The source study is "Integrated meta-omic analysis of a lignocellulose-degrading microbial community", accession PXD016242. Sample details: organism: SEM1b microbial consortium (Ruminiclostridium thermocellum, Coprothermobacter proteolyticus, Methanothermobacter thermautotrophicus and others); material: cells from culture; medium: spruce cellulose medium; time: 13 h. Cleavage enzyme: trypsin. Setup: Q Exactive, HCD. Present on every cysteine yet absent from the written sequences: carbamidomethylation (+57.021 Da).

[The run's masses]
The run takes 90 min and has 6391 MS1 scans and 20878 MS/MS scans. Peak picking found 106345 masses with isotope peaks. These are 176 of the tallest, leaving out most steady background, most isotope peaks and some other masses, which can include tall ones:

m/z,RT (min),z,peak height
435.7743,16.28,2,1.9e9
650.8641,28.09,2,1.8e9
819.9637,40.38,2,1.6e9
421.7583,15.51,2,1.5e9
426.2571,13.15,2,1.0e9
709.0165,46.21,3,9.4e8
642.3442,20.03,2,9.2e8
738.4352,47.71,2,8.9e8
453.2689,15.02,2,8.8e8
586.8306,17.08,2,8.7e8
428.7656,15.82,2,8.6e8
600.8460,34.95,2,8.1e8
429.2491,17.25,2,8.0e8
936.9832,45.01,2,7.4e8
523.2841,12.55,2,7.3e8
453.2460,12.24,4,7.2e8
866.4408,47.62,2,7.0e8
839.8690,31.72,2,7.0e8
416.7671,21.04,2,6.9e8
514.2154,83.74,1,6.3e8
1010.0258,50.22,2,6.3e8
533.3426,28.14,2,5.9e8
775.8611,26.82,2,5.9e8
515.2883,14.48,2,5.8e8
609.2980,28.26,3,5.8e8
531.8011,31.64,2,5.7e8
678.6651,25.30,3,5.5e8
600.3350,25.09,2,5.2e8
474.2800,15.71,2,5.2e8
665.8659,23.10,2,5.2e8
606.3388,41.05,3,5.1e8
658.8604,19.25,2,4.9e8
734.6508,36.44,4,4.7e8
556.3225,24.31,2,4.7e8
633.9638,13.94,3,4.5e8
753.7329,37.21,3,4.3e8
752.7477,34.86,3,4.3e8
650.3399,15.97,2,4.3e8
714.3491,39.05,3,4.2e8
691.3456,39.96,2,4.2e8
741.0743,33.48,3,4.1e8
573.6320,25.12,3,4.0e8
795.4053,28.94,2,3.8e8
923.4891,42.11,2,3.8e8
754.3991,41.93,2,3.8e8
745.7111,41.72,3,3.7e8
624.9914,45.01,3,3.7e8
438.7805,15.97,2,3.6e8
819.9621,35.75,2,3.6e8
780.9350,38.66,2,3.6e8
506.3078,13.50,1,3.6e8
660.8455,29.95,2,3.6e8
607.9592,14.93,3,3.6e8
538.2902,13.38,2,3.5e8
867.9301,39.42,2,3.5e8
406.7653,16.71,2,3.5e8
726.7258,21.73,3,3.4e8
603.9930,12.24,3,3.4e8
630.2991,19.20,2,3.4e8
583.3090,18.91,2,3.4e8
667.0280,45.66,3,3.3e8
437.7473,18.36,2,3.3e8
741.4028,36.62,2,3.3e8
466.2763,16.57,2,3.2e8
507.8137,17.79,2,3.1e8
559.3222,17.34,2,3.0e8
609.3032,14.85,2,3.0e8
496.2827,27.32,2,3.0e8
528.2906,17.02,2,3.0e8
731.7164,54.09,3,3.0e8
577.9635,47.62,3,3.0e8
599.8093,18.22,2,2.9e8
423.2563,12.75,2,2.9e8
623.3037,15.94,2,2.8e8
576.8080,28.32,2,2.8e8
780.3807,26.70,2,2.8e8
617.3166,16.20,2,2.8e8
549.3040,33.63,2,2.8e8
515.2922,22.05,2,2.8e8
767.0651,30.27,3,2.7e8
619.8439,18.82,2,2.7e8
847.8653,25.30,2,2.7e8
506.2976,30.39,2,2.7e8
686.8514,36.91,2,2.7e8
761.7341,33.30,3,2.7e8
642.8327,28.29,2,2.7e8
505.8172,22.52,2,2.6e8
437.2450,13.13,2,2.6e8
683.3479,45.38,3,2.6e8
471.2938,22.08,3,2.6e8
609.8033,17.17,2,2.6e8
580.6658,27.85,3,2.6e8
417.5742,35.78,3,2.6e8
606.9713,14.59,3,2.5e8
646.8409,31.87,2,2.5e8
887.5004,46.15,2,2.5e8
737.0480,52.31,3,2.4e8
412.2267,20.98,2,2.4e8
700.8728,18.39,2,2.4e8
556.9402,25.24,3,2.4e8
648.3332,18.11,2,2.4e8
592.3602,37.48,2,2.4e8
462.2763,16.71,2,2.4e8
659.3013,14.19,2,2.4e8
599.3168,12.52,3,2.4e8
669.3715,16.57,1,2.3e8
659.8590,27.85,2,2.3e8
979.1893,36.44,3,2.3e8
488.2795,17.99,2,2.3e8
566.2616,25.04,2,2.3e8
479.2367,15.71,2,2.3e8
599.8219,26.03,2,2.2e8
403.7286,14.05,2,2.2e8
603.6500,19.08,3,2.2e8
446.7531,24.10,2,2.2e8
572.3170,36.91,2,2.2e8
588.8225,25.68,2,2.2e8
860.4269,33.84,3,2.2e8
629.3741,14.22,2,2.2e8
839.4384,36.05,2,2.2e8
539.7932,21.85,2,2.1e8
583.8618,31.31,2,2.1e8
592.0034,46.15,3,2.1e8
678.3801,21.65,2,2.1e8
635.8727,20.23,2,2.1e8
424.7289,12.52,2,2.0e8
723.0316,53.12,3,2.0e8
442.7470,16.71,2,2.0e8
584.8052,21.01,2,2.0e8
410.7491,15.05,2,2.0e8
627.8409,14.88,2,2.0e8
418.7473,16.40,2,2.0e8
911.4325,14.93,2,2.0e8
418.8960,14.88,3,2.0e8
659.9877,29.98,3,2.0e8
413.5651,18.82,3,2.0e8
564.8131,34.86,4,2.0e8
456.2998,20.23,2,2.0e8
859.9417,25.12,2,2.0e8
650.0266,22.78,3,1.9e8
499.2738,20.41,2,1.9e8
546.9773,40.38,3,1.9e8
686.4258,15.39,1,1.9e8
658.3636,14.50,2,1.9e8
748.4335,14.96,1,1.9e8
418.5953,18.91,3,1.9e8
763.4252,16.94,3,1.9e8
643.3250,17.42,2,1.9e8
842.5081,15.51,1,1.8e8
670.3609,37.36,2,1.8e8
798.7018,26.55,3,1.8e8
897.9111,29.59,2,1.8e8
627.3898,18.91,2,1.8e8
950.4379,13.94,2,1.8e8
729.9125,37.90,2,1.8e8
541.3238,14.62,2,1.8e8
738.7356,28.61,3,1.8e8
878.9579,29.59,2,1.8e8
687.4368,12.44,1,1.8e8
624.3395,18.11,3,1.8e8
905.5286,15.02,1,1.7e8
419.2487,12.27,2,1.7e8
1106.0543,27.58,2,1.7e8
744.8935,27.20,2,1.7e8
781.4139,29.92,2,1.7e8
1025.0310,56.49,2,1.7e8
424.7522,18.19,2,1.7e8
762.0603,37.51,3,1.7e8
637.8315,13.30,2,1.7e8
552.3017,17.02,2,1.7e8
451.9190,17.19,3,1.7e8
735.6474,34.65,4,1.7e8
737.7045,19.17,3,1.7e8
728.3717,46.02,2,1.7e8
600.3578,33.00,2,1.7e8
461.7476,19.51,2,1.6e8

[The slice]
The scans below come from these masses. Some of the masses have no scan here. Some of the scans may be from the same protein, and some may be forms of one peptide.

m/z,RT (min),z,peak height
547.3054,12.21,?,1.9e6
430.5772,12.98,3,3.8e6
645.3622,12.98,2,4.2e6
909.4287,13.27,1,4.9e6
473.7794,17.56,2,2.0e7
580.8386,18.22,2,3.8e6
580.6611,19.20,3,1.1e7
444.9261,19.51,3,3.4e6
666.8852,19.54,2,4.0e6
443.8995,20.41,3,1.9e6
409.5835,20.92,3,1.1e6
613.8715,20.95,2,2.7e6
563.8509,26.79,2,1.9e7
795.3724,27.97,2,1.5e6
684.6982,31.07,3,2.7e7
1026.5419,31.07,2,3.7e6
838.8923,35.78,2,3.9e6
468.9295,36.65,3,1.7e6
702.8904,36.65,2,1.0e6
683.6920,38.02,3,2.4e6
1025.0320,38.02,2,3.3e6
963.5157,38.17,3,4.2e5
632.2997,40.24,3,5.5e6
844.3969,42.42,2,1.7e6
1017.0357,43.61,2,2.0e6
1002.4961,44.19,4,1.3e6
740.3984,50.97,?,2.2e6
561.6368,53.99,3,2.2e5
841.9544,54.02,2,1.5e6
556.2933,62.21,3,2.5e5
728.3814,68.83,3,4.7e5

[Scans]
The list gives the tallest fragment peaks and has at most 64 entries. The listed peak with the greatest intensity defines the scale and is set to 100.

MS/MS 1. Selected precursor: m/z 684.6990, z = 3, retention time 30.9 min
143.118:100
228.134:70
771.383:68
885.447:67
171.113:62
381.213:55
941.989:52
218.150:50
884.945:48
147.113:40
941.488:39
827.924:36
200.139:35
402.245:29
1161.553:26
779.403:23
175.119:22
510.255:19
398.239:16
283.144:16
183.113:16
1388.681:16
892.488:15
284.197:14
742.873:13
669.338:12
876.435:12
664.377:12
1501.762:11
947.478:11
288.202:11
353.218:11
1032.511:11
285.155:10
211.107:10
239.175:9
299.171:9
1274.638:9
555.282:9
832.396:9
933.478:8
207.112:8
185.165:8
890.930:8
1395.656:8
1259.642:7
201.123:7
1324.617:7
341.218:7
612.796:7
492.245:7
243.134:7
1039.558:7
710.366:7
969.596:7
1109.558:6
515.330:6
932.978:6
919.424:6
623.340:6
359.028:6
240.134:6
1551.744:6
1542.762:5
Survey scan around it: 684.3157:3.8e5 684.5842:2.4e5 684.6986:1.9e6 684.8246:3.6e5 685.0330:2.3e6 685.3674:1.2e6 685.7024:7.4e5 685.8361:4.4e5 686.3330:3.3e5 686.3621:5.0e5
Ions assigned:
* 147.113 = y1
* 218.150 = y2
* 381.213 = y3
* 510.255 = y4
* 623.340 = y5
* 710.366 = y6
* 1109.558 = y9
* 555.282 = y9²⁺
* 612.796 = y10²⁺
* 669.338 = y11²⁺
* 742.873 = y12²⁺
* 771.383 = y13²⁺
* 827.924 = y14²⁺
* 884.945 = y15²⁺
* 941.488 = y16²⁺
* 171.113 = b2
* 284.197 = b3
* 398.239 = b4
* 200.139 = y2-H2O
* 201.123 = y2-NH3
* 492.245 = y4-H2O
* 876.435 = y15-NH3²⁺
* 932.978 = y16-NH3²⁺
* 143.118 = a2
* 228.134 = int. IN
* 243.134 = int. IE
* 285.155 = int. NLG
* 341.218 = int. INL
* 885.447 = y15²⁺ isotope
* 933.478 = y16-NH3²⁺ isotope
* 941.989 = y16²⁺ isotope
Match: AVINLGFIDRNESIEYAK (prob. 99%)

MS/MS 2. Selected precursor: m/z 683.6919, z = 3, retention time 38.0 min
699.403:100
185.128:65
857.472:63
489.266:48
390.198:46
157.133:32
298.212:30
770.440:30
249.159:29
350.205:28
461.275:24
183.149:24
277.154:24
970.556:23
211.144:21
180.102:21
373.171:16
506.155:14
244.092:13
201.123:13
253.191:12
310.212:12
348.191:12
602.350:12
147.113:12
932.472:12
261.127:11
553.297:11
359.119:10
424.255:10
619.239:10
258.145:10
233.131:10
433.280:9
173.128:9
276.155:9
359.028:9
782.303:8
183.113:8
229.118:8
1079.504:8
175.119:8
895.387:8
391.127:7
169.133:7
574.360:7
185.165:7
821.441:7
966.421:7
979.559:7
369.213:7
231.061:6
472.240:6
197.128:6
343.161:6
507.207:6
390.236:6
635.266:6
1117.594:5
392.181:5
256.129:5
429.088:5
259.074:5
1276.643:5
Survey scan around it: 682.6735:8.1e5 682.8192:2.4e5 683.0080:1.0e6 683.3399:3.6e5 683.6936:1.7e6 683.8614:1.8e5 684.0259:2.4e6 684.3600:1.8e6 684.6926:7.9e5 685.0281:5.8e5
Ions assigned:
* 147.113 = y1
* 276.155 = y2
* 390.198 = y3
* 489.266 = y4
* 602.350 = y5
* 699.403 = y6
* 350.205 = y6²⁺
* 770.440 = y7
* 857.472 = y8
* 970.556 = y9
* 1117.594 = y10
* 185.128 = b2
* 298.212 = b3
* 461.275 = b4
* 574.360 = b5
* 932.472 = b8
* 1079.504 = b9
* 258.145 = y2-H2O
* 373.171 = y3-NH3
* 472.240 = y4-NH3
* 157.133 = a2
* 433.280 = a4
* 173.128 = int. IS-CO
* 183.113 = int. IS-H2O
* 183.149 = int. PI-CO
* 201.123 = int. IS
* 211.144 = int. PI
* 229.118 = int. LD
* 231.061 = int. DD
* 233.131 = int. M(+15.99)I-CO
* 244.092 = int. DQ
* 249.159 = int. IY-CO
* 256.129 = int. SAP
* 261.127 = int. M(+15.99)I
* 277.154 = int. IY
* 310.212 = int. PIV
* 343.161 = int. VNE
* 348.191 = int. AIY
* 359.119 = int. DDQ
* 369.213 = int. ISAP
* 390.236 = int. IYL
* 391.127 = int. DQM(+15.99)
* 392.181 = int. YLD
* 424.255 = int. PIVN
* 506.155 = int. DDQM(+15.99)
* 507.207 = int. YLDD
* 553.297 = int. PIVNE
Match: IAIYLDDQM(+15.99)ISAPIVNEK (prob. 99%)

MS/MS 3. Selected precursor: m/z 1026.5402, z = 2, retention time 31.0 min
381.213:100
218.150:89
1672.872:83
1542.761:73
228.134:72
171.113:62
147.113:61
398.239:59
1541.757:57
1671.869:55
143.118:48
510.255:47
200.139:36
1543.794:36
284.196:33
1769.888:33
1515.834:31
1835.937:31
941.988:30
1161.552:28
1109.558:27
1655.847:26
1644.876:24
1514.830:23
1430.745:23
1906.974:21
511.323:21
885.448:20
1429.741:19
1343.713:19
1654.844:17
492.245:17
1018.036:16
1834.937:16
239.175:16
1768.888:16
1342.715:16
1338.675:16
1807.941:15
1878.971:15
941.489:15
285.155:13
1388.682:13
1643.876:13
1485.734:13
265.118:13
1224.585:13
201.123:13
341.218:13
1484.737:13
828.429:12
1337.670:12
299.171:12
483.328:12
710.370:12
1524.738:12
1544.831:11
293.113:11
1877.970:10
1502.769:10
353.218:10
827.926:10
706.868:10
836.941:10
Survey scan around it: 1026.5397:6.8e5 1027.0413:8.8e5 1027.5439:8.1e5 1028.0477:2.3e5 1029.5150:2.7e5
The same neutral mass as scan 1, at another charge and at about the same time. The peaks in common include scan 1's y1, y2, y3, y4, y6, y9, y14²⁺ and y16²⁺.
Ions assigned:
* 147.113 = y1
* 218.150 = y2
* 381.213 = y3
* 510.255 = y4
* 710.370 = y6
* 1109.558 = y9
* 1224.585 = y10
* 1337.670 = y11
* 1484.737 = y12
* 1541.757 = y13
* 1654.844 = y14
* 827.926 = y14²⁺
* 1768.888 = y15
* 941.489 = y16²⁺
* 171.113 = b2
* 284.196 = b3
* 398.239 = b4
* 511.323 = b5
* 1342.715 = b12
* 1429.741 = b13
* 1671.869 = b15
* 1834.937 = b16
* 200.139 = y2-H2O
* 201.123 = y2-NH3
* 492.245 = y4-H2O
* 1524.738 = y13-NH3
* 706.868 = b13-NH3²⁺
* 143.118 = a2
* 483.328 = a5
* 1643.876 = a15
* 1018.036 = prec-NH3²⁺
* 228.134 = int. IN
* 265.118 = int. EY-CO
* 285.155 = int. NLG
* 293.113 = int. EY
* 341.218 = int. INL
* 828.429 = y14²⁺ isotope
* 941.988 = y16²⁺ isotope
* 1338.675 = y11 isotope
* 1343.713 = b12 isotope
* 1430.745 = b13 isotope
* 1485.734 = y12 isotope
* 1542.761 = y13 isotope
* 1644.876 = a15 isotope
* 1655.847 = y14 isotope
* 1672.872 = b15 isotope
* 1769.888 = y15 isotope
* 1835.937 = b16 isotope
Match: AVINLGFIDRNESIEYAK (prob. 99%)

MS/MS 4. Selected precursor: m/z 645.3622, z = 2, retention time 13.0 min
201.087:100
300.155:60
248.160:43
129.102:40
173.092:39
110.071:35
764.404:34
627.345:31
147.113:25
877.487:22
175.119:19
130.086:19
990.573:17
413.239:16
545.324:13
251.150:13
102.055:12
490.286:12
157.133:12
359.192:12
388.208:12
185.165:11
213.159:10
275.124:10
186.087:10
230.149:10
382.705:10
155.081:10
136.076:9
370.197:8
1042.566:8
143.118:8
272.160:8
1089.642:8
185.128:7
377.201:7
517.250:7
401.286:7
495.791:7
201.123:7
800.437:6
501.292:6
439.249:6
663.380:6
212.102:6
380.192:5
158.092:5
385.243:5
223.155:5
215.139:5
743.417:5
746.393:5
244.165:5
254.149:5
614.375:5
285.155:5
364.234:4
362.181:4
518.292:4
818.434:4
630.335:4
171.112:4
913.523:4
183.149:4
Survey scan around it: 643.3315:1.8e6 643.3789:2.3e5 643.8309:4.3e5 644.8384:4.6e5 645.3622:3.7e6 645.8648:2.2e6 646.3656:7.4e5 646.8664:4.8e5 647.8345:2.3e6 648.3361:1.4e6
Ions assigned:
* 147.113 = y1
* 248.160 = y2
* 377.201 = y3
* 490.286 = y4
* 627.345 = y5
* 764.404 = y6
* 382.705 = y6²⁺
* 877.487 = y7
* 439.249 = y7²⁺
* 990.573 = y8
* 495.791 = y8²⁺
* 1089.642 = y9
* 545.324 = y9²⁺
* 201.087 = b2
* 300.155 = b3
* 413.239 = b4
* 663.380 = b6
* 800.437 = b7
* 913.523 = b8
* 1042.566 = b9
* 129.102 = y1-H2O
* 130.086 = y1-NH3
* 230.149 = y2-H2O
* 359.192 = y3-H2O
* 746.393 = y6-H2O
* 173.092 = a2
* 272.160 = a3
* 385.243 = a4
* 185.165 = int. VL-CO
* 213.159 = int. VL
* 223.155 = int. LH-CO
* 251.150 = int. LH
* 275.124 = int. HH
* 362.181 = int. HLE-H2O
* 364.234 = int. LLH
* 380.192 = int. HLE
* 388.208 = int. LHH
* 501.292 = int. LLHH
* 517.250 = int. HHLE
* 102.055 = immonium E
* 110.071 = immonium H
Match: AEVLLHHLETK (prob. 99%)

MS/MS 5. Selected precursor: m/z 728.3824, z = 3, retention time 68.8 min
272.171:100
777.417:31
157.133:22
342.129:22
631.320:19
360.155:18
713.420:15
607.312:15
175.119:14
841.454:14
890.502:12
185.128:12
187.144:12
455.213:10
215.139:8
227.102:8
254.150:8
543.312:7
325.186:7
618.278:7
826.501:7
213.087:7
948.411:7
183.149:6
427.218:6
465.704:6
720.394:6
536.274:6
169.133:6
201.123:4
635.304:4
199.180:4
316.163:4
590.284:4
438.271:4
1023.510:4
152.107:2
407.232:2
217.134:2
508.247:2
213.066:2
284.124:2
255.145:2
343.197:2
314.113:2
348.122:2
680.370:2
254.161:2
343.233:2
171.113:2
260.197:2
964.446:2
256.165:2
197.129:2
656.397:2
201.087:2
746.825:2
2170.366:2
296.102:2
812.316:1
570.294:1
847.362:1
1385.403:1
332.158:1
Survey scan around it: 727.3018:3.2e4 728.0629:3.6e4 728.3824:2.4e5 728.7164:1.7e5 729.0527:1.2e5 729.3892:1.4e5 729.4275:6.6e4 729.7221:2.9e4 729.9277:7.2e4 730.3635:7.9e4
Ions assigned: no assignments
Match: none found

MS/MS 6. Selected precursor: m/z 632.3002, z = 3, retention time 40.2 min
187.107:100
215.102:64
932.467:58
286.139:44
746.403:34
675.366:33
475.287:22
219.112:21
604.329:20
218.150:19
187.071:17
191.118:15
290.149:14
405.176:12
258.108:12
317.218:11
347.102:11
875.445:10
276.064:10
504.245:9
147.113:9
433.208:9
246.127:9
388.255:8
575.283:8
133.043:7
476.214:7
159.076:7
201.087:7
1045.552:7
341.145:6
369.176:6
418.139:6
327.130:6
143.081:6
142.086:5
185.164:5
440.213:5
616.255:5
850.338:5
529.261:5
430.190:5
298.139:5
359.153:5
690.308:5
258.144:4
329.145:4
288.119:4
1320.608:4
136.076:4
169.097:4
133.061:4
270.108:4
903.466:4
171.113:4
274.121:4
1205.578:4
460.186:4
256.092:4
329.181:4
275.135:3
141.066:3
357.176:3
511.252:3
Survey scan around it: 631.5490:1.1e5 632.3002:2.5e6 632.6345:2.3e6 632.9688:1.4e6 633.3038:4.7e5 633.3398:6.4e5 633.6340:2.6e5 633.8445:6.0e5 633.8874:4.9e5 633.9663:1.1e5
Ions assigned: no assignments
Match: no peptide assigned

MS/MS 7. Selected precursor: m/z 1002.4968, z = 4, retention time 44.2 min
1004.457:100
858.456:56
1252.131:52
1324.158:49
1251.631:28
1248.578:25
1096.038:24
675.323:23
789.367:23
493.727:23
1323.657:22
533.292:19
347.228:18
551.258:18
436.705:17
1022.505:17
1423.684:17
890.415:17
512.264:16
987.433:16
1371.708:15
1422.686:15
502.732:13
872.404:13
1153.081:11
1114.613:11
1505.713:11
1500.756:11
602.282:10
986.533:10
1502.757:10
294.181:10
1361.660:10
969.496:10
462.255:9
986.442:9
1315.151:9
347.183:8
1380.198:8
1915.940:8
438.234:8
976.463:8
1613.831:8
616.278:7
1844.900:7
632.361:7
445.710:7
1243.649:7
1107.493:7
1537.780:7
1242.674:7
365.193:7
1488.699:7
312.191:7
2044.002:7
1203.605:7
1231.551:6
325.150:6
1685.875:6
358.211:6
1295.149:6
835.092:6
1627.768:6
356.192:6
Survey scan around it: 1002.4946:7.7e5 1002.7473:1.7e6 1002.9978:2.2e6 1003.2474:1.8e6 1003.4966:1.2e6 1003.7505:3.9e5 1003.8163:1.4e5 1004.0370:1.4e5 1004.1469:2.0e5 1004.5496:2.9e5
Ions assigned:
* 347.228 = y3
* 462.255 = y4
* 533.292 = y5
* 632.361 = y6
* 858.456 = y8
* 1114.613 = y10
* 1242.674 = y11
* 1371.708 = y12
* 1500.756 = y13
* 1613.831 = y14
* 1844.900 = y16
* 1915.940 = y17
* 2044.002 = y19
* 1022.505 = y19²⁺
* 1096.038 = y20²⁺
* 1251.631 = y23²⁺
* 1295.149 = y24²⁺
* 1323.657 = y25²⁺
* 1380.198 = y26²⁺
* 969.496 = y27³⁺
* 365.193 = b3
* 512.264 = b4
* 675.323 = b5
* 789.367 = b6
* 890.415 = b7
* 445.710 = b7²⁺
* 1004.457 = b8
* 502.732 = b8²⁺
* 551.258 = b9²⁺
* 1248.578 = b10
* 1361.660 = b11
* 1505.713 = b13
* 1315.151 = y25-NH3²⁺
* 347.183 = b3-H2O
* 872.404 = b7-H2O
* 436.705 = b7-H2O²⁺
* 986.442 = b8-H2O
* 987.433 = b8-NH3
* 493.727 = b8-H2O²⁺
* 1231.551 = b10-NH3
* 616.278 = b10-NH3²⁺
* 1488.699 = b13-NH3
* 976.463 = a8
* 294.181 = int. PTI-H2O
* 312.191 = int. PTI
* 358.211 = int. PFI
* 1252.131 = y23²⁺ isotope
* 1324.158 = y25²⁺ isotope
Match: HLNFYNTNPFIGSPTIFGAACALEEQKQPEVADSIK (prob. 99%)

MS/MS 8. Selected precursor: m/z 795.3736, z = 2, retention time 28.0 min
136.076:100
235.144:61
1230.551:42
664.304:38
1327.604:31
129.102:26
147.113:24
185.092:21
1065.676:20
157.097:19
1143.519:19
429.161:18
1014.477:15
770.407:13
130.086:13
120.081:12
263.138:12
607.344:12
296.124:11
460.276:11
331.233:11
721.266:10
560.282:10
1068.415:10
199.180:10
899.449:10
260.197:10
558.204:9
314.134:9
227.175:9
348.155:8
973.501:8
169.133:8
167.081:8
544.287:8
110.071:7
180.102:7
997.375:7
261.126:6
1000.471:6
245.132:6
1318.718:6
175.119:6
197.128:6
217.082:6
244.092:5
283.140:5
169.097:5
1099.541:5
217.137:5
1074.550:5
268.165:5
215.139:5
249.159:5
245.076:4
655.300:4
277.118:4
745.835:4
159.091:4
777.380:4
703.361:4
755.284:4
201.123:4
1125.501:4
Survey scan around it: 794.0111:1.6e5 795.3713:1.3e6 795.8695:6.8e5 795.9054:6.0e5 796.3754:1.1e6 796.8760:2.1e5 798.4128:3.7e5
Ions assigned:
* 147.113 = y1
* 260.197 = y2
* 331.233 = y3
* 460.276 = y4
* 607.344 = y5
* 770.407 = y6
* 899.449 = y7
* 1014.477 = y8
* 1143.519 = y9
* 1230.551 = y10
* 1327.604 = y11
* 664.304 = y11²⁺
* 745.835 = y12²⁺
* 263.138 = b2
* 129.102 = y1-H2O
* 130.086 = y1-NH3
* 1125.501 = y9-H2O
* 655.300 = y11-H2O²⁺
* 245.132 = b2-H2O
* 235.144 = a2
* 157.097 = int. PS-CO
* 167.081 = int. PS-H2O
* 185.092 = int. PS
* 217.082 = int. SE
* 245.076 = int. ED
* 261.126 = int. YP
* 277.118 = int. FE
* 296.124 = int. PSE-H2O
* 314.134 = int. PSE
* 348.155 = int. YPS
* 429.161 = int. PSED
* 558.204 = int. PSEDE
* 721.266 = int. PSEDEY
* 120.081 = immonium F
* 136.076 = immonium Y
Match: VYPSEDEYFEAIK (prob. 99%)

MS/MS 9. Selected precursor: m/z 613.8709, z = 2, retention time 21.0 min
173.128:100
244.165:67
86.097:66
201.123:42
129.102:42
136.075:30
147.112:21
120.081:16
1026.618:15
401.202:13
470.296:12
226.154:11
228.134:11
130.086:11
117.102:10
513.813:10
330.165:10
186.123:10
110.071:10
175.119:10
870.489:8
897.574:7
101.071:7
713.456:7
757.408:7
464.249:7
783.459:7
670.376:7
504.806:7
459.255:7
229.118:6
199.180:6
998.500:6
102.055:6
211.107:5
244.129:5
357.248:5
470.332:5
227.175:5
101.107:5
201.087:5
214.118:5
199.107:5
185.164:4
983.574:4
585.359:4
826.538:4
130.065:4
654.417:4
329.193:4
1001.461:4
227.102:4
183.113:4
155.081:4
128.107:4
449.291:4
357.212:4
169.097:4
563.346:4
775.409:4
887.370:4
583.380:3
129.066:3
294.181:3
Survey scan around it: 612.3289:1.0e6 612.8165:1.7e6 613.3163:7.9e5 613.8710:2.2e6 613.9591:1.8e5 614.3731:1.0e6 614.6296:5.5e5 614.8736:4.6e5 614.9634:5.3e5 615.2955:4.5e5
Ions assigned:
* 147.112 = y1
* 244.165 = y2
* 357.248 = y3
* 470.332 = y4
* 585.359 = y5
* 713.456 = y6
* 826.538 = y7
* 897.574 = y8
* 449.291 = y8²⁺
* 1026.618 = y9
* 513.813 = y9²⁺
* 563.346 = y10²⁺
* 201.123 = b2
* 330.165 = b3
* 401.202 = b4
* 757.408 = b7
* 870.489 = b8
* 983.574 = b9
* 129.102 = y1-H2O
* 130.086 = y1-NH3
* 226.154 = y2-H2O
* 504.806 = y9-H2O²⁺
* 183.113 = b2-H2O
* 173.128 = a2
* 199.180 = int. IL-CO
* 201.087 = int. EA
* 211.107 = int. VE-H2O
* 227.175 = int. IL
* 229.118 = int. VE
* 244.129 = int. KD
* 357.212 = int. IKD
* 470.296 = int. IKDI
* 86.097 = immonium L/I
* 101.107 = immonium K
* 102.055 = immonium E
Match: TVEAIKDILPK (prob. 99%)

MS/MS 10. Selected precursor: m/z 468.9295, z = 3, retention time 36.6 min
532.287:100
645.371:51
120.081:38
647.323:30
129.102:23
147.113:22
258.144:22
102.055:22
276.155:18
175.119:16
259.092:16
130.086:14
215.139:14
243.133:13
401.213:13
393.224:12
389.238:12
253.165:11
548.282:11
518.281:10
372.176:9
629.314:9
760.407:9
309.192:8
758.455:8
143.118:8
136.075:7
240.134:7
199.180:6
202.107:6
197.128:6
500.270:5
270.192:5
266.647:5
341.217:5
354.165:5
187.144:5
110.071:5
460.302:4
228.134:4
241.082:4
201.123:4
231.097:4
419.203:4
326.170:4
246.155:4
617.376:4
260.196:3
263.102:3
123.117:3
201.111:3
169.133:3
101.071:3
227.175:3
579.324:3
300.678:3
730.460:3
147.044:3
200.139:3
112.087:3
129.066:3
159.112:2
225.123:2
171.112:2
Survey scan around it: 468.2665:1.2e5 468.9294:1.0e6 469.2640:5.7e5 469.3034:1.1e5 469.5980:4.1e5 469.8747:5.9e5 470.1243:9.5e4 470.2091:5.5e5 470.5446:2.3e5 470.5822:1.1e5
Ions assigned:
* 147.113 = y1
* 276.155 = y2
* 389.238 = y3
* 518.281 = y4
* 647.323 = y5
* 760.407 = y6
* 270.192 = b2
* 532.287 = b4
* 266.647 = b4²⁺
* 645.371 = b5
* 758.455 = b6
* 129.102 = y1-H2O
* 130.086 = y1-NH3
* 258.144 = y2-H2O
* 500.270 = y4-H2O
* 629.314 = y5-H2O
* 253.165 = b2-NH3
* 617.376 = a5
* 730.460 = a6
* 199.180 = int. IL-CO
* 215.139 = int. LE-CO
* 225.123 = int. LE-H2O
* 227.175 = int. IL
* 231.097 = int. EE-CO
* 241.082 = int. EE-H2O
* 243.133 = int. LE
* 259.092 = int. EE
* 263.102 = int. FD
* 354.165 = int. LEE-H2O
* 372.176 = int. LEE
* 419.203 = int. RFD
* 102.055 = immonium E
* 112.087 = immonium R-NH3
* 120.081 = immonium F
Match: LRFDILEEIEK (prob. 99%)

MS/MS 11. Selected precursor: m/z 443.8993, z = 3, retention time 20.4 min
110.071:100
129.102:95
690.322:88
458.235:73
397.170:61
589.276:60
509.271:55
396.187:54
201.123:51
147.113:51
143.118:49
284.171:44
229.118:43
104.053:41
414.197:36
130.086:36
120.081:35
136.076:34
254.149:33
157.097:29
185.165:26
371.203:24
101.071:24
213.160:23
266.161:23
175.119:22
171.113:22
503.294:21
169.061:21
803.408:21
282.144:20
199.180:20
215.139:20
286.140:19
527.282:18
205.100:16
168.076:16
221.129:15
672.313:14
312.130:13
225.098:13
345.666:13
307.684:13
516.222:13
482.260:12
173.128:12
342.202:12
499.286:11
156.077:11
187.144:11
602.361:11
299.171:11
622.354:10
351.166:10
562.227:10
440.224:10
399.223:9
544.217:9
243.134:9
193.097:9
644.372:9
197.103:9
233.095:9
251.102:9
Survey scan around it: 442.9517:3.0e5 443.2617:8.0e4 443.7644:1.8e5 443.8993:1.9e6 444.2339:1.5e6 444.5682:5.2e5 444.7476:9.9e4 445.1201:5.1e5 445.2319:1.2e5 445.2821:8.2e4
Ions assigned:
* 147.113 = y1
* 284.171 = y2
* 371.203 = y3
* 458.235 = y4
* 589.276 = y5
* 690.322 = y6
* 345.666 = y6²⁺
* 803.408 = y7
* 299.171 = b3
* 414.197 = b4
* 527.282 = b5
* 129.102 = y1-H2O
* 130.086 = y1-NH3
* 266.161 = y2-H2O
* 440.224 = y4-H2O
* 286.140 = y5-H2O²⁺
* 672.313 = y6-H2O
* 168.076 = b2-H2O
* 169.061 = b2-NH3
* 282.144 = b3-NH3
* 396.187 = b4-H2O
* 397.170 = b4-NH3
* 509.271 = b5-H2O
* 622.354 = b6-H2O
* 101.071 = a1
* 499.286 = a5
* 143.118 = int. GI-CO
* 171.113 = int. GI
* 187.144 = int. LT-CO
* 197.103 = int. SH-CO
* 201.123 = int. ID-CO
* 205.100 = int. TM-CO
* 215.139 = int. LT
* 225.098 = int. SH
* 229.118 = int. ID
* 233.095 = int. TM
* 312.130 = int. SSH
* 342.202 = int. IDL
* 399.223 = int. GIDL
* 104.053 = immonium M
* 110.071 = immonium H
Match: QGIDLLTMSSHK (prob. 99%)

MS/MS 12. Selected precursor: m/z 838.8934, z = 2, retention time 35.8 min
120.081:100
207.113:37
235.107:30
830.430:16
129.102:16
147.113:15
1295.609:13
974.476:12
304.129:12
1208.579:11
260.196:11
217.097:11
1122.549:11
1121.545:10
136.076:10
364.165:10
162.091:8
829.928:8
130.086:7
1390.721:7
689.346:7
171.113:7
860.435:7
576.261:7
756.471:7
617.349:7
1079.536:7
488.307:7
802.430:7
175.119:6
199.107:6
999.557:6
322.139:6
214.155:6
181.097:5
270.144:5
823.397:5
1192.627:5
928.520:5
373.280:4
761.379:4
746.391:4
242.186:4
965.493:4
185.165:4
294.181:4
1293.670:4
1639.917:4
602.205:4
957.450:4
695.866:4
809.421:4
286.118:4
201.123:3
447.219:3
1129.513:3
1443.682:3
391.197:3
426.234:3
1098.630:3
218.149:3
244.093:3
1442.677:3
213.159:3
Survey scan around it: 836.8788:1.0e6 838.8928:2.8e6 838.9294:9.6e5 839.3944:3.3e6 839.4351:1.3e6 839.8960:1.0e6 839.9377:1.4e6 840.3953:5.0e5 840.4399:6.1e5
Ions assigned:
* 147.113 = y1
* 260.196 = y2
* 373.280 = y3
* 488.307 = y4
* 617.349 = y5
* 746.391 = y6
* 860.435 = y7
* 974.476 = y8
* 1121.545 = y9
* 1208.579 = y10
* 1295.609 = y11
* 1442.677 = y12
* 235.107 = b2
* 129.102 = y1-H2O
* 130.086 = y1-NH3
* 242.186 = y2-H2O
* 957.450 = y8-NH3
* 217.097 = b2-H2O
* 364.165 = b3-H2O
* 207.113 = a2
* 244.093 = int. NE
* 304.129 = int. SFS-H2O
* 322.139 = int. SFS
* 120.081 = immonium F
* 1122.549 = y9 isotope
* 1443.682 = y12 isotope
Match: FSFSSFNNEEDIIK (prob. 99%)

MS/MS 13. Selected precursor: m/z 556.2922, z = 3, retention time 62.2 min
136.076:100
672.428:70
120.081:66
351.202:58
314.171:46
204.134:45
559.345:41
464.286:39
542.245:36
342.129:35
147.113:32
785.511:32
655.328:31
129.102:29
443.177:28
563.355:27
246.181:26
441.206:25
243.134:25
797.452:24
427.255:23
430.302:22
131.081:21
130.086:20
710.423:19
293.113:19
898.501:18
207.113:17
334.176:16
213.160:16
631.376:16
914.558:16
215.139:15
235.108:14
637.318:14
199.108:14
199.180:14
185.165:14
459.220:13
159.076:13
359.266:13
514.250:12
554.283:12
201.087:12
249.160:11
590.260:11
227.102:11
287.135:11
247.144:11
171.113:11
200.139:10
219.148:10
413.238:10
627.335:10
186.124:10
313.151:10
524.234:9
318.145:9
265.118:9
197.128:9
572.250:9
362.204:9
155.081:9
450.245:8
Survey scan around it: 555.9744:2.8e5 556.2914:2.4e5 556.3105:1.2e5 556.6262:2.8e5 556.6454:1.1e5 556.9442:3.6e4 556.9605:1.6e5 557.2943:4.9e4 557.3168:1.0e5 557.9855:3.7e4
Ions assigned:
* 147.113 = y1
* 246.181 = y2
* 359.266 = y3
* 430.302 = y4
* 559.345 = y5
* 672.428 = y6
* 785.511 = y7
* 914.558 = y8
* 159.076 = b2
* 287.135 = b3
* 459.220 = b5
* 590.260 = b6
* 129.102 = y1-H2O
* 130.086 = y1-NH3
* 441.206 = b5-H2O
* 572.250 = b6-H2O
* 131.081 = a2
* 314.171 = int. LEA
* 413.238 = int. EALV
* 427.255 = int. ILEA
* 136.076 = immonium Y
Match: SAQTAMYEILEALVK (prob. 90%)
Looks chimeric with: TPEDVLLTSFVLFGK, charge 3, m/z 555.97; its peaks: b2 199.108, y2 204.134, y3 351.202, b4 443.177, y4 464.286, b5 542.245, y5 563.355, b6 655.328, y6 710.423, y7 797.452, y8 898.501

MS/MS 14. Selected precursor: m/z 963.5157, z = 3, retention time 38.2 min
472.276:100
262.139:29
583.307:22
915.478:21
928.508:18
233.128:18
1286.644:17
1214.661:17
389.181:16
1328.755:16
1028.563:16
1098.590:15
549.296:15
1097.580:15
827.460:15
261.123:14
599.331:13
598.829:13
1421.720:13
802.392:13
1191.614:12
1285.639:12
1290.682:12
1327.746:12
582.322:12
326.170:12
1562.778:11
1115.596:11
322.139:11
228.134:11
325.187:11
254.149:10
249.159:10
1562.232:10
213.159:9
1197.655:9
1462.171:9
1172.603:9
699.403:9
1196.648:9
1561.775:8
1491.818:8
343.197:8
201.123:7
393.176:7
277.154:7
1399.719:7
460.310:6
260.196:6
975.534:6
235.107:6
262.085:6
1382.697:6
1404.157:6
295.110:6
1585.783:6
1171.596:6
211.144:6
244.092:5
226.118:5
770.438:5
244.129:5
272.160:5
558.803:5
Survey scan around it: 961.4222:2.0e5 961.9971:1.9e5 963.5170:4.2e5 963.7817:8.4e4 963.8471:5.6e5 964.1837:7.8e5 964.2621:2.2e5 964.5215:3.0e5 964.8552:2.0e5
Ions assigned:
* 262.139 = y2
* 472.276 = y4
* 699.403 = y6
* 770.438 = y7
* 827.460 = y8
* 928.508 = y9
* 1171.596 = y11
* 1285.639 = y12
* 1561.775 = y14
* 802.392 = b7
* 915.478 = b8
* 1028.563 = b9
* 1115.596 = b10
* 1214.661 = b11
* 1327.746 = b12
* 244.129 = y2-H2O
* 582.322 = y5-H2O
* 583.307 = y5-NH3
* 1097.580 = b10-H2O
* 549.296 = b10-H2O²⁺
* 1196.648 = b11-H2O
* 598.829 = b11-H2O²⁺
* 201.123 = int. SL
* 211.144 = int. PI
* 213.159 = int. VI
* 226.118 = int. QP
* 228.134 = int. IN
* 244.092 = int. NE
* 249.159 = int. IY-CO
* 277.154 = int. IY
* 325.187 = int. VQP
* 326.170 = int. PID
* 599.331 = b11-H2O²⁺ isotope
* 1098.590 = b10-H2O isotope
* 1197.655 = b11-H2O isotope
* 1286.644 = y12 isotope
* 1328.755 = b12 isotope
* 1562.778 = y14 isotope
Match: KINEETSLISVIYINNETGAVQPIDK (prob. 99%)

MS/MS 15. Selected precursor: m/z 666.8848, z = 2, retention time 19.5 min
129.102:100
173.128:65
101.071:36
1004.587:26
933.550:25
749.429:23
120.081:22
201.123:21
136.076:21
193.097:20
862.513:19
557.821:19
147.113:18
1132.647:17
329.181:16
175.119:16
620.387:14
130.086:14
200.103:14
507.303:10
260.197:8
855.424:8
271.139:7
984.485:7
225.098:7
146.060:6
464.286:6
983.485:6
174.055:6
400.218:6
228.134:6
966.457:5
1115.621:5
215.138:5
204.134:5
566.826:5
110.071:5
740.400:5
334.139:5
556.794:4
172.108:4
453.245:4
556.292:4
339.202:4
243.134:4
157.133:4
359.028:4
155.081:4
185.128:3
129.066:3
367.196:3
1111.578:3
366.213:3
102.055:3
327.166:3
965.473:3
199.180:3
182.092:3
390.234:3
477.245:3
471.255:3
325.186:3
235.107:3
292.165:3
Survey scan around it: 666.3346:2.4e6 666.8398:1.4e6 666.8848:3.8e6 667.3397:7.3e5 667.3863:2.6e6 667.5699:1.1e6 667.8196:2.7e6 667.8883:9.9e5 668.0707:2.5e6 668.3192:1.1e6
Ions assigned:
* 175.119 = y1
* 507.303 = y4
* 620.387 = y5
* 749.429 = y6
* 862.513 = y7
* 933.550 = y8
* 1004.587 = y9
* 1132.647 = y10
* 566.826 = y10²⁺
* 201.123 = b2
* 329.181 = b3
* 400.218 = b4
* 471.255 = b5
* 366.213 = y6-H2O²⁺
* 1115.621 = y10-NH3
* 557.821 = y10-H2O²⁺
* 453.245 = b5-H2O
* 173.128 = a2
* 157.133 = int. AI-CO
* 172.108 = int. QA-CO
* 185.128 = int. AI
* 200.103 = int. QA
* 215.138 = int. IE-CO
* 228.134 = int. VQ
* 243.134 = int. IE
* 271.139 = int. QAA
* 101.071 = immonium Q
* 102.055 = immonium E
* 120.081 = immonium F
Match: TVQAAIELGFKR (prob. 99%)

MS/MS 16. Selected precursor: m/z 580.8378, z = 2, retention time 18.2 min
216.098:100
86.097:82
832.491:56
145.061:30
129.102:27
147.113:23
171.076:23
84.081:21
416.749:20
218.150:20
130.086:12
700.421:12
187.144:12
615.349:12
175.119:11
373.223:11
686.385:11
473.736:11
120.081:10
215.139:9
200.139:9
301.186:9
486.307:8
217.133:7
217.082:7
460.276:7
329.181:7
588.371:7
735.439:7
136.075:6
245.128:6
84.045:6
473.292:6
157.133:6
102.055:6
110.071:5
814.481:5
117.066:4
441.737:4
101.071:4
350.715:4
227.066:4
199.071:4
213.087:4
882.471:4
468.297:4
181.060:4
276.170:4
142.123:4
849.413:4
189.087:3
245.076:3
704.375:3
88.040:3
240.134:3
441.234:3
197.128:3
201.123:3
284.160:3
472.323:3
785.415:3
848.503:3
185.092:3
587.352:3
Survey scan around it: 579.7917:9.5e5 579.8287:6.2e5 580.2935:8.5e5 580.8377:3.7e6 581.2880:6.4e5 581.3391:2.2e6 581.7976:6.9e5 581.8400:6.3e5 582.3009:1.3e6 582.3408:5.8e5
Ions assigned:
* 147.113 = y1
* 218.150 = y2
* 460.276 = y4
* 588.371 = y5
* 735.439 = y6
* 832.491 = y7
* 416.749 = y7²⁺
* 473.292 = y8²⁺
* 145.061 = b2
* 216.098 = b3
* 329.181 = b4
* 814.481 = b8
* 129.102 = y1-H2O
* 130.086 = y1-NH3
* 200.139 = y2-H2O
* 201.123 = y2-NH3
* 117.066 = a2
* 301.186 = a4
* 217.133 = int. PF-CO
* 245.128 = int. PF
* 276.170 = int. FK
* 373.223 = int. PFK
* 486.307 = int. LPFK
* 615.349 = int. PFKLE
* 686.385 = int. PFKLEA
* 84.045 = immonium E-H2O
* 84.081 = immonium K-NH3
* 86.097 = immonium L/I
* 102.055 = immonium E
* 120.081 = immonium F
Match: SGALPFKLEAK (prob. 99%)

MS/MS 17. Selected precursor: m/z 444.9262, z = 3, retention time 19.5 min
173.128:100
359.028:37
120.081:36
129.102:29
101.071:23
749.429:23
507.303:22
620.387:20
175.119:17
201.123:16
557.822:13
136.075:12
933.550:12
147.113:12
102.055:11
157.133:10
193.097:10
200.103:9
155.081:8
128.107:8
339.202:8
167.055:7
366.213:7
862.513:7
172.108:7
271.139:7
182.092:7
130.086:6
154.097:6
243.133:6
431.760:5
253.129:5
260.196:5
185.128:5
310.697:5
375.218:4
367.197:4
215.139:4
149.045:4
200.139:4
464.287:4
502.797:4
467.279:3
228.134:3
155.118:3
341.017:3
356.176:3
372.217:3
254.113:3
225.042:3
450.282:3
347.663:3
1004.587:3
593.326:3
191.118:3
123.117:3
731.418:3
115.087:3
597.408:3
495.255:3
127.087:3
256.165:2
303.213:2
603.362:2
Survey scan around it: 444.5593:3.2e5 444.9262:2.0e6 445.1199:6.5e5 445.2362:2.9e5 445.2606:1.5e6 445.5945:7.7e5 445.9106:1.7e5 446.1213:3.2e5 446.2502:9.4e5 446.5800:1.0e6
The same neutral mass as scan 15, in a different charge state and at about the same time. Shared peaks include that scan's b2, y1, y4, y5, y6, y7, y8 and y9.
Ions assigned:
* 175.119 = y1
* 303.213 = y2
* 450.282 = y3
* 507.303 = y4
* 620.387 = y5
* 310.697 = y5²⁺
* 749.429 = y6
* 375.218 = y6²⁺
* 862.513 = y7
* 431.760 = y7²⁺
* 933.550 = y8
* 467.279 = y8²⁺
* 1004.587 = y9
* 502.797 = y9²⁺
* 201.123 = b2
* 603.362 = y5-NH3
* 731.418 = y6-H2O
* 366.213 = y6-H2O²⁺
* 557.822 = y10-H2O²⁺
* 173.128 = a2
* 157.133 = int. AI-CO
* 172.108 = int. QA-CO
* 185.128 = int. AI
* 200.103 = int. QA
* 200.139 = int. VQ-CO
* 215.139 = int. IE-CO
* 228.134 = int. VQ
* 243.133 = int. IE
* 256.165 = int. AAI
* 271.139 = int. QAA
* 101.071 = immonium Q
* 102.055 = immonium E
* 120.081 = immonium F
Match: TVQAAIELGFKR (prob. 99%)

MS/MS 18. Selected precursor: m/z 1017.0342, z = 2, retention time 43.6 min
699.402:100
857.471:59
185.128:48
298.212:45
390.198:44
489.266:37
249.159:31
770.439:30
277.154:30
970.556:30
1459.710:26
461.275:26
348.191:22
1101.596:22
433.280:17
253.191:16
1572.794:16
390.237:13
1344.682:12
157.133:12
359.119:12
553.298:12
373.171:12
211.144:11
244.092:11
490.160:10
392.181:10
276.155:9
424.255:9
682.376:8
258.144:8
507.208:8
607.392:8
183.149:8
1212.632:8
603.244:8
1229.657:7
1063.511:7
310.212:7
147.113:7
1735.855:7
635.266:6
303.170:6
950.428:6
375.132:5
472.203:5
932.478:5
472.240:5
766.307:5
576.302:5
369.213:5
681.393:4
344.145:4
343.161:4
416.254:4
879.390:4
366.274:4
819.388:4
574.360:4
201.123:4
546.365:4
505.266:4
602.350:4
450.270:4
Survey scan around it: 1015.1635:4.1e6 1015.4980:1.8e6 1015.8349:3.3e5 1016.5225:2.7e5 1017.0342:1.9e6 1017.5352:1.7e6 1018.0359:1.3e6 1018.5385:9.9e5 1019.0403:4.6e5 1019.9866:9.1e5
Compared with scan 2, the neutral mass is about 16.00 Da lighter. Shared peaks include that scan's y2, y3, y4, y5, y6, y7, y8 and y9. Shifted by that mass: scan 2's b9 to 1063.511, y10 to 1101.596.
Ions assigned:
* 147.113 = y1
* 276.155 = y2
* 390.198 = y3
* 489.266 = y4
* 602.350 = y5
* 699.402 = y6
* 770.439 = y7
* 857.471 = y8
* 970.556 = y9
* 1101.596 = y10
* 1229.657 = y11
* 1344.682 = y12
* 1459.710 = y13
* 1572.794 = y14
* 1735.855 = y15
* 185.128 = b2
* 298.212 = b3
* 461.275 = b4
* 574.360 = b5
* 932.478 = b8
* 1063.511 = b9
* 258.144 = y2-H2O
* 373.171 = y3-NH3
* 472.240 = y4-NH3
* 681.393 = y6-H2O
* 682.376 = y6-NH3
* 1212.632 = y11-NH3
* 157.133 = a2
* 433.280 = a4
* 546.365 = a5
* 183.149 = int. PI-CO
* 201.123 = int. IS
* 211.144 = int. PI
* 244.092 = int. DQ
* 249.159 = int. IY-CO
* 277.154 = int. IY
* 310.212 = int. PIV
* 343.161 = int. VNE
* 344.145 = int. LDD
* 348.191 = int. AIY
* 359.119 = int. DDQ
* 369.213 = int. ISAP
* 375.132 = int. DQM
* 390.237 = int. IYL
* 392.181 = int. YLD
* 424.255 = int. PIVN
* 472.203 = int. LDDQ
* 490.160 = int. DDQM
* 505.266 = int. IYLD
* 507.208 = int. YLDD
* 553.298 = int. PIVNE
Match: IAIYLDDQMISAPIVNEK (prob. 99%)

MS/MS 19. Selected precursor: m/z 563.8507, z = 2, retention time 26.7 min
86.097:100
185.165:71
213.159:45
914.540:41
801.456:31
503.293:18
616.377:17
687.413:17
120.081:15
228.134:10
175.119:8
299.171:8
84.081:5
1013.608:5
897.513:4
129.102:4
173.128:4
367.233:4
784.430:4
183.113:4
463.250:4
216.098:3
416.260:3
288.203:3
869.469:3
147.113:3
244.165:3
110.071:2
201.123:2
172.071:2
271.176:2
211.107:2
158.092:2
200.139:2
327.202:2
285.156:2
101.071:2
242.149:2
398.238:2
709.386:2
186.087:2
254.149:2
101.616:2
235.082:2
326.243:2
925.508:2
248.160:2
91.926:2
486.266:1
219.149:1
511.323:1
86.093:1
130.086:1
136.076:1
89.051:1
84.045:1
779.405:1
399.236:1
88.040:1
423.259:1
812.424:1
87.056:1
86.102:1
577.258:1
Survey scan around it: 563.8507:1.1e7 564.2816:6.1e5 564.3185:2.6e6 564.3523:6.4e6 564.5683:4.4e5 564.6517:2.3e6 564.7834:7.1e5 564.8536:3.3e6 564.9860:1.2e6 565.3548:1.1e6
Ions assigned:
* 175.119 = y1
* 288.203 = y2
* 416.260 = y3
* 503.293 = y4
* 616.377 = y5
* 687.413 = y6
* 801.456 = y7
* 914.540 = y8
* 1013.608 = y9
* 213.159 = b2
* 326.243 = b3
* 511.323 = b5
* 158.092 = y1-NH3
* 271.176 = y2-NH3
* 399.236 = y3-NH3
* 486.266 = y4-NH3
* 784.430 = y7-NH3
* 897.513 = y8-NH3
* 423.259 = b4-NH3
* 185.165 = a2
* 173.128 = int. LS-CO
* 183.113 = int. LS-H2O
* 186.087 = int. NA
* 200.139 = int. LN-CO
* 201.123 = int. LS
* 216.098 = int. SQ
* 228.134 = int. LN
* 242.149 = int. QI
* 299.171 = int. LNA
* 327.202 = int. VLN
* 398.238 = int. VLNA
* 84.045 = immonium Q-NH3
* 86.097 = immonium L/I
* 87.056 = immonium N
* 101.071 = immonium Q
Match: IVLNALSQIR (prob. 99%)

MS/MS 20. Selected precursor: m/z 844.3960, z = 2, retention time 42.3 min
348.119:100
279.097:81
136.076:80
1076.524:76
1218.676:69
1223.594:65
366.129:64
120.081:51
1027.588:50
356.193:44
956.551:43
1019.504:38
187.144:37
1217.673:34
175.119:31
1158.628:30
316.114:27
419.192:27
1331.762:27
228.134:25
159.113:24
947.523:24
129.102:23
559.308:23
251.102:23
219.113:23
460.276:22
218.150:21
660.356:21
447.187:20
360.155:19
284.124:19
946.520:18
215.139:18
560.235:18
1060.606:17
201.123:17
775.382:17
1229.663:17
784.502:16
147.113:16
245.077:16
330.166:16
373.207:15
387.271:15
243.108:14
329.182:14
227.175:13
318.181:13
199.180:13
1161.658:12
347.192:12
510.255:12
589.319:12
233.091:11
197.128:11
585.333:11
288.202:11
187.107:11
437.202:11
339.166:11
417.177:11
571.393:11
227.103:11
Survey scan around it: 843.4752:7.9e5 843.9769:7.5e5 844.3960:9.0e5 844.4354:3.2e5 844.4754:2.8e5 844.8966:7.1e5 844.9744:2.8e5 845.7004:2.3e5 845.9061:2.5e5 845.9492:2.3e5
Ions assigned: no assignments
Match: unidentified

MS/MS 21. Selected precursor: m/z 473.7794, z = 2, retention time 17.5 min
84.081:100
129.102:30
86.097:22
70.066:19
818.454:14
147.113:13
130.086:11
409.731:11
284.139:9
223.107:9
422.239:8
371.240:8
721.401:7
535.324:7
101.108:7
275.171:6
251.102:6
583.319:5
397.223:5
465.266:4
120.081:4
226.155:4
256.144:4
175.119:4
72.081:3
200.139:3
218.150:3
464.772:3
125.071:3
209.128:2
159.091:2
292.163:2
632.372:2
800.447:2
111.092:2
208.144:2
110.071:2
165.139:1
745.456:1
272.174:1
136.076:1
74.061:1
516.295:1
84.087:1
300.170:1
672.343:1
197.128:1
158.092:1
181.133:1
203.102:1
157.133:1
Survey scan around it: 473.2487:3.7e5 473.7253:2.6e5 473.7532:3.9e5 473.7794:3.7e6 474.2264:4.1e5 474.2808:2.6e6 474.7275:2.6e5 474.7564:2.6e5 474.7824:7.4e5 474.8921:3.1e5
Ions assigned:
* 147.113 = y1
* 218.150 = y2
* 275.171 = y3
* 422.239 = y4
* 535.324 = y5
* 721.401 = y6
* 818.454 = y7
* 409.731 = y7²⁺
* 226.155 = b2
* 800.447 = b7
* 129.102 = y1-H2O
* 130.086 = y1-NH3
* 200.139 = y2-H2O
* 208.144 = b2-H2O
* 209.128 = b2-NH3
* 101.108 = a1
* 464.772 = prec-H2O²⁺
* 465.266 = prec-NH3²⁺
* 256.144 = int. PW-CO
* 272.174 = int. WL-CO
* 284.139 = int. PW
* 300.170 = int. WL
* 397.223 = int. PWL
* 70.066 = immonium P
* 84.081 = immonium K-NH3
* 86.097 = immonium L/I
* 120.081 = immonium F
* 159.091 = immonium W
Match: KPWLFGAK (prob. 99%)

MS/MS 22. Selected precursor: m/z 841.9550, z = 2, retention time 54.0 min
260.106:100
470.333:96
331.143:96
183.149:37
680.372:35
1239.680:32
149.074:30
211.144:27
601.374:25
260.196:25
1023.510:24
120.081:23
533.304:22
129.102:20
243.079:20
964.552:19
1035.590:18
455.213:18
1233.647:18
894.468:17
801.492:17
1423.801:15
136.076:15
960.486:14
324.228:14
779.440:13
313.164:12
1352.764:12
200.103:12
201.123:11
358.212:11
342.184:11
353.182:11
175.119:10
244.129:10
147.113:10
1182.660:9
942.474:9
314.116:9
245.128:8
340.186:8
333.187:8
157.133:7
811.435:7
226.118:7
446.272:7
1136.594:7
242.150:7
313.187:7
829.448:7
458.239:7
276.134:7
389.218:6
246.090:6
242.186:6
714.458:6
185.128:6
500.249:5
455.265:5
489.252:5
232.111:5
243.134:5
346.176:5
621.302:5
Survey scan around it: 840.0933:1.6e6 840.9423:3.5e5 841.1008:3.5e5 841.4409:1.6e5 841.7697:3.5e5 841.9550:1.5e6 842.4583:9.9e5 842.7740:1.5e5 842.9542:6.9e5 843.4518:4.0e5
Ions assigned:
* 147.113 = y1
* 260.196 = y2
* 470.333 = y4
* 601.374 = y5
* 714.458 = y6
* 801.492 = y7
* 964.552 = y8
* 1035.590 = y9
* 1182.660 = y10
* 1239.680 = y11
* 1352.764 = y12
* 1423.801 = y13
* 260.106 = b2
* 331.143 = b3
* 129.102 = y1-H2O
* 242.186 = y2-H2O
* 243.079 = b2-NH3
* 314.116 = b3-NH3
* 232.111 = a2
* 157.133 = int. AL-CO
* 183.149 = int. PI-CO
* 185.128 = int. AL
* 200.103 = int. QA
* 201.123 = int. SI
* 211.144 = int. PI
* 242.150 = int. ALG
* 276.134 = int. GFA
* 313.187 = int. QAL
* 324.228 = int. PIL
* 342.184 = int. IMP
* 389.218 = int. ALGF
* 455.265 = int. IMPI
* 120.081 = immonium F
* 136.076 = immonium Y
Match: MQALGFAYSIMPILK (prob. 99%)

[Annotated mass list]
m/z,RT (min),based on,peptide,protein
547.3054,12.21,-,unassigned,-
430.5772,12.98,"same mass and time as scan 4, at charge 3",AEVLLHHLETK,cysteine desulfurase (A3DEB7)
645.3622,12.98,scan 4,AEVLLHHLETK,cysteine desulfurase (A3DEB7)
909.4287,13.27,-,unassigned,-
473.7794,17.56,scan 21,KPWLFGAK,secD
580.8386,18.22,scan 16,SGALPFKLEAK,secD
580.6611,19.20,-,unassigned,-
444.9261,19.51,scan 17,TVQAAIELGFKR,secD
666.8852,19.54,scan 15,TVQAAIELGFKR,secD
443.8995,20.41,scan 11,QGIDLLTMSSHK,cysteine desulfurase (A3DEB7)
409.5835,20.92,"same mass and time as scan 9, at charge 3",TVEAIKDILPK,cysteine desulfurase (A3DEB7)
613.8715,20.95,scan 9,TVEAIKDILPK,cysteine desulfurase (A3DEB7)
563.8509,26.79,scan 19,IVLNALSQIR,secD
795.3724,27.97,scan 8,VYPSEDEYFEAIK,PTS system fructose/mannose-specific IIC component (B5Y675)
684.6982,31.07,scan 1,AVINLGFIDRNESIEYAK,secD
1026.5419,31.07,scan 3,AVINLGFIDRNESIEYAK,secD
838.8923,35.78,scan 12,FSFSSFNNEEDIIK,cysteine desulfurase (A3DEB7)
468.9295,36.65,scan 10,LRFDILEEIEK,Fructose-bisphosphate aldolase (A3DCA8)
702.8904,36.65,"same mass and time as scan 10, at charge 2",LRFDILEEIEK,Fructose-bisphosphate aldolase (A3DCA8)
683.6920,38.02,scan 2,IAIYLDDQM(+15.99)ISAPIVNEK,secD
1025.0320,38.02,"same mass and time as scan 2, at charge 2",IAIYLDDQM(+15.99)ISAPIVNEK,secD
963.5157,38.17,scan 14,KINEETSLISVIYINNETGAVQPIDK,cysteine desulfurase (A3DEB7)
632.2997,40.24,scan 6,unassigned,-
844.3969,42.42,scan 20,unassigned,-
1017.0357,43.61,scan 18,IAIYLDDQMISAPIVNEK,secD
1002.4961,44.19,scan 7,HLNFYNTNPFIGSPTIFGAACALEEQKQPEVADSIK,PTS system fructose/mannose-specific IIC component (B5Y675)
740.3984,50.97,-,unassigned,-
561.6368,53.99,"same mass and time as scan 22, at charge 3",MQALGFAYSIMPILK,PTS system fructose/mannose-specific IIC component (B5Y675)
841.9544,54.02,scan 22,MQALGFAYSIMPILK,PTS system fructose/mannose-specific IIC component (B5Y675)
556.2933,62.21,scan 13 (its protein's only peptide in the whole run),SAQTAMYEILEALVK,ileS (rests on one peptide)
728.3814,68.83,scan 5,unassigned,-

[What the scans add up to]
- Scans 1, 2, 3, 15, 16, 17, 18, 19 and 21: 6 peptides of Protein translocase subunit SecD (secD, A3DDV9, Acetivibrio thermocellus). These scans cover residues 198-215, 222-239, 247-257, 357-368, 419-428 and 432-439 of its 445 residues.
- Scans 4, 9, 11, 12 and 14: 5 peptides of cysteine desulfurase (Cthe_1064, A3DEB7, Acetivibrio thermocellus). These scans cover residues 137-162, 194-205, 307-317 and 354-378 of its 387 residues.
- Scans 7, 8 and 22: 3 peptides of PTS system fructose/mannose-specific IIC component (COPRO5265_1497, B5Y675, Coprothermobacter proteolyticus). These scans cover residues 302-316, 318-330 and 332-367 of its 544 residues.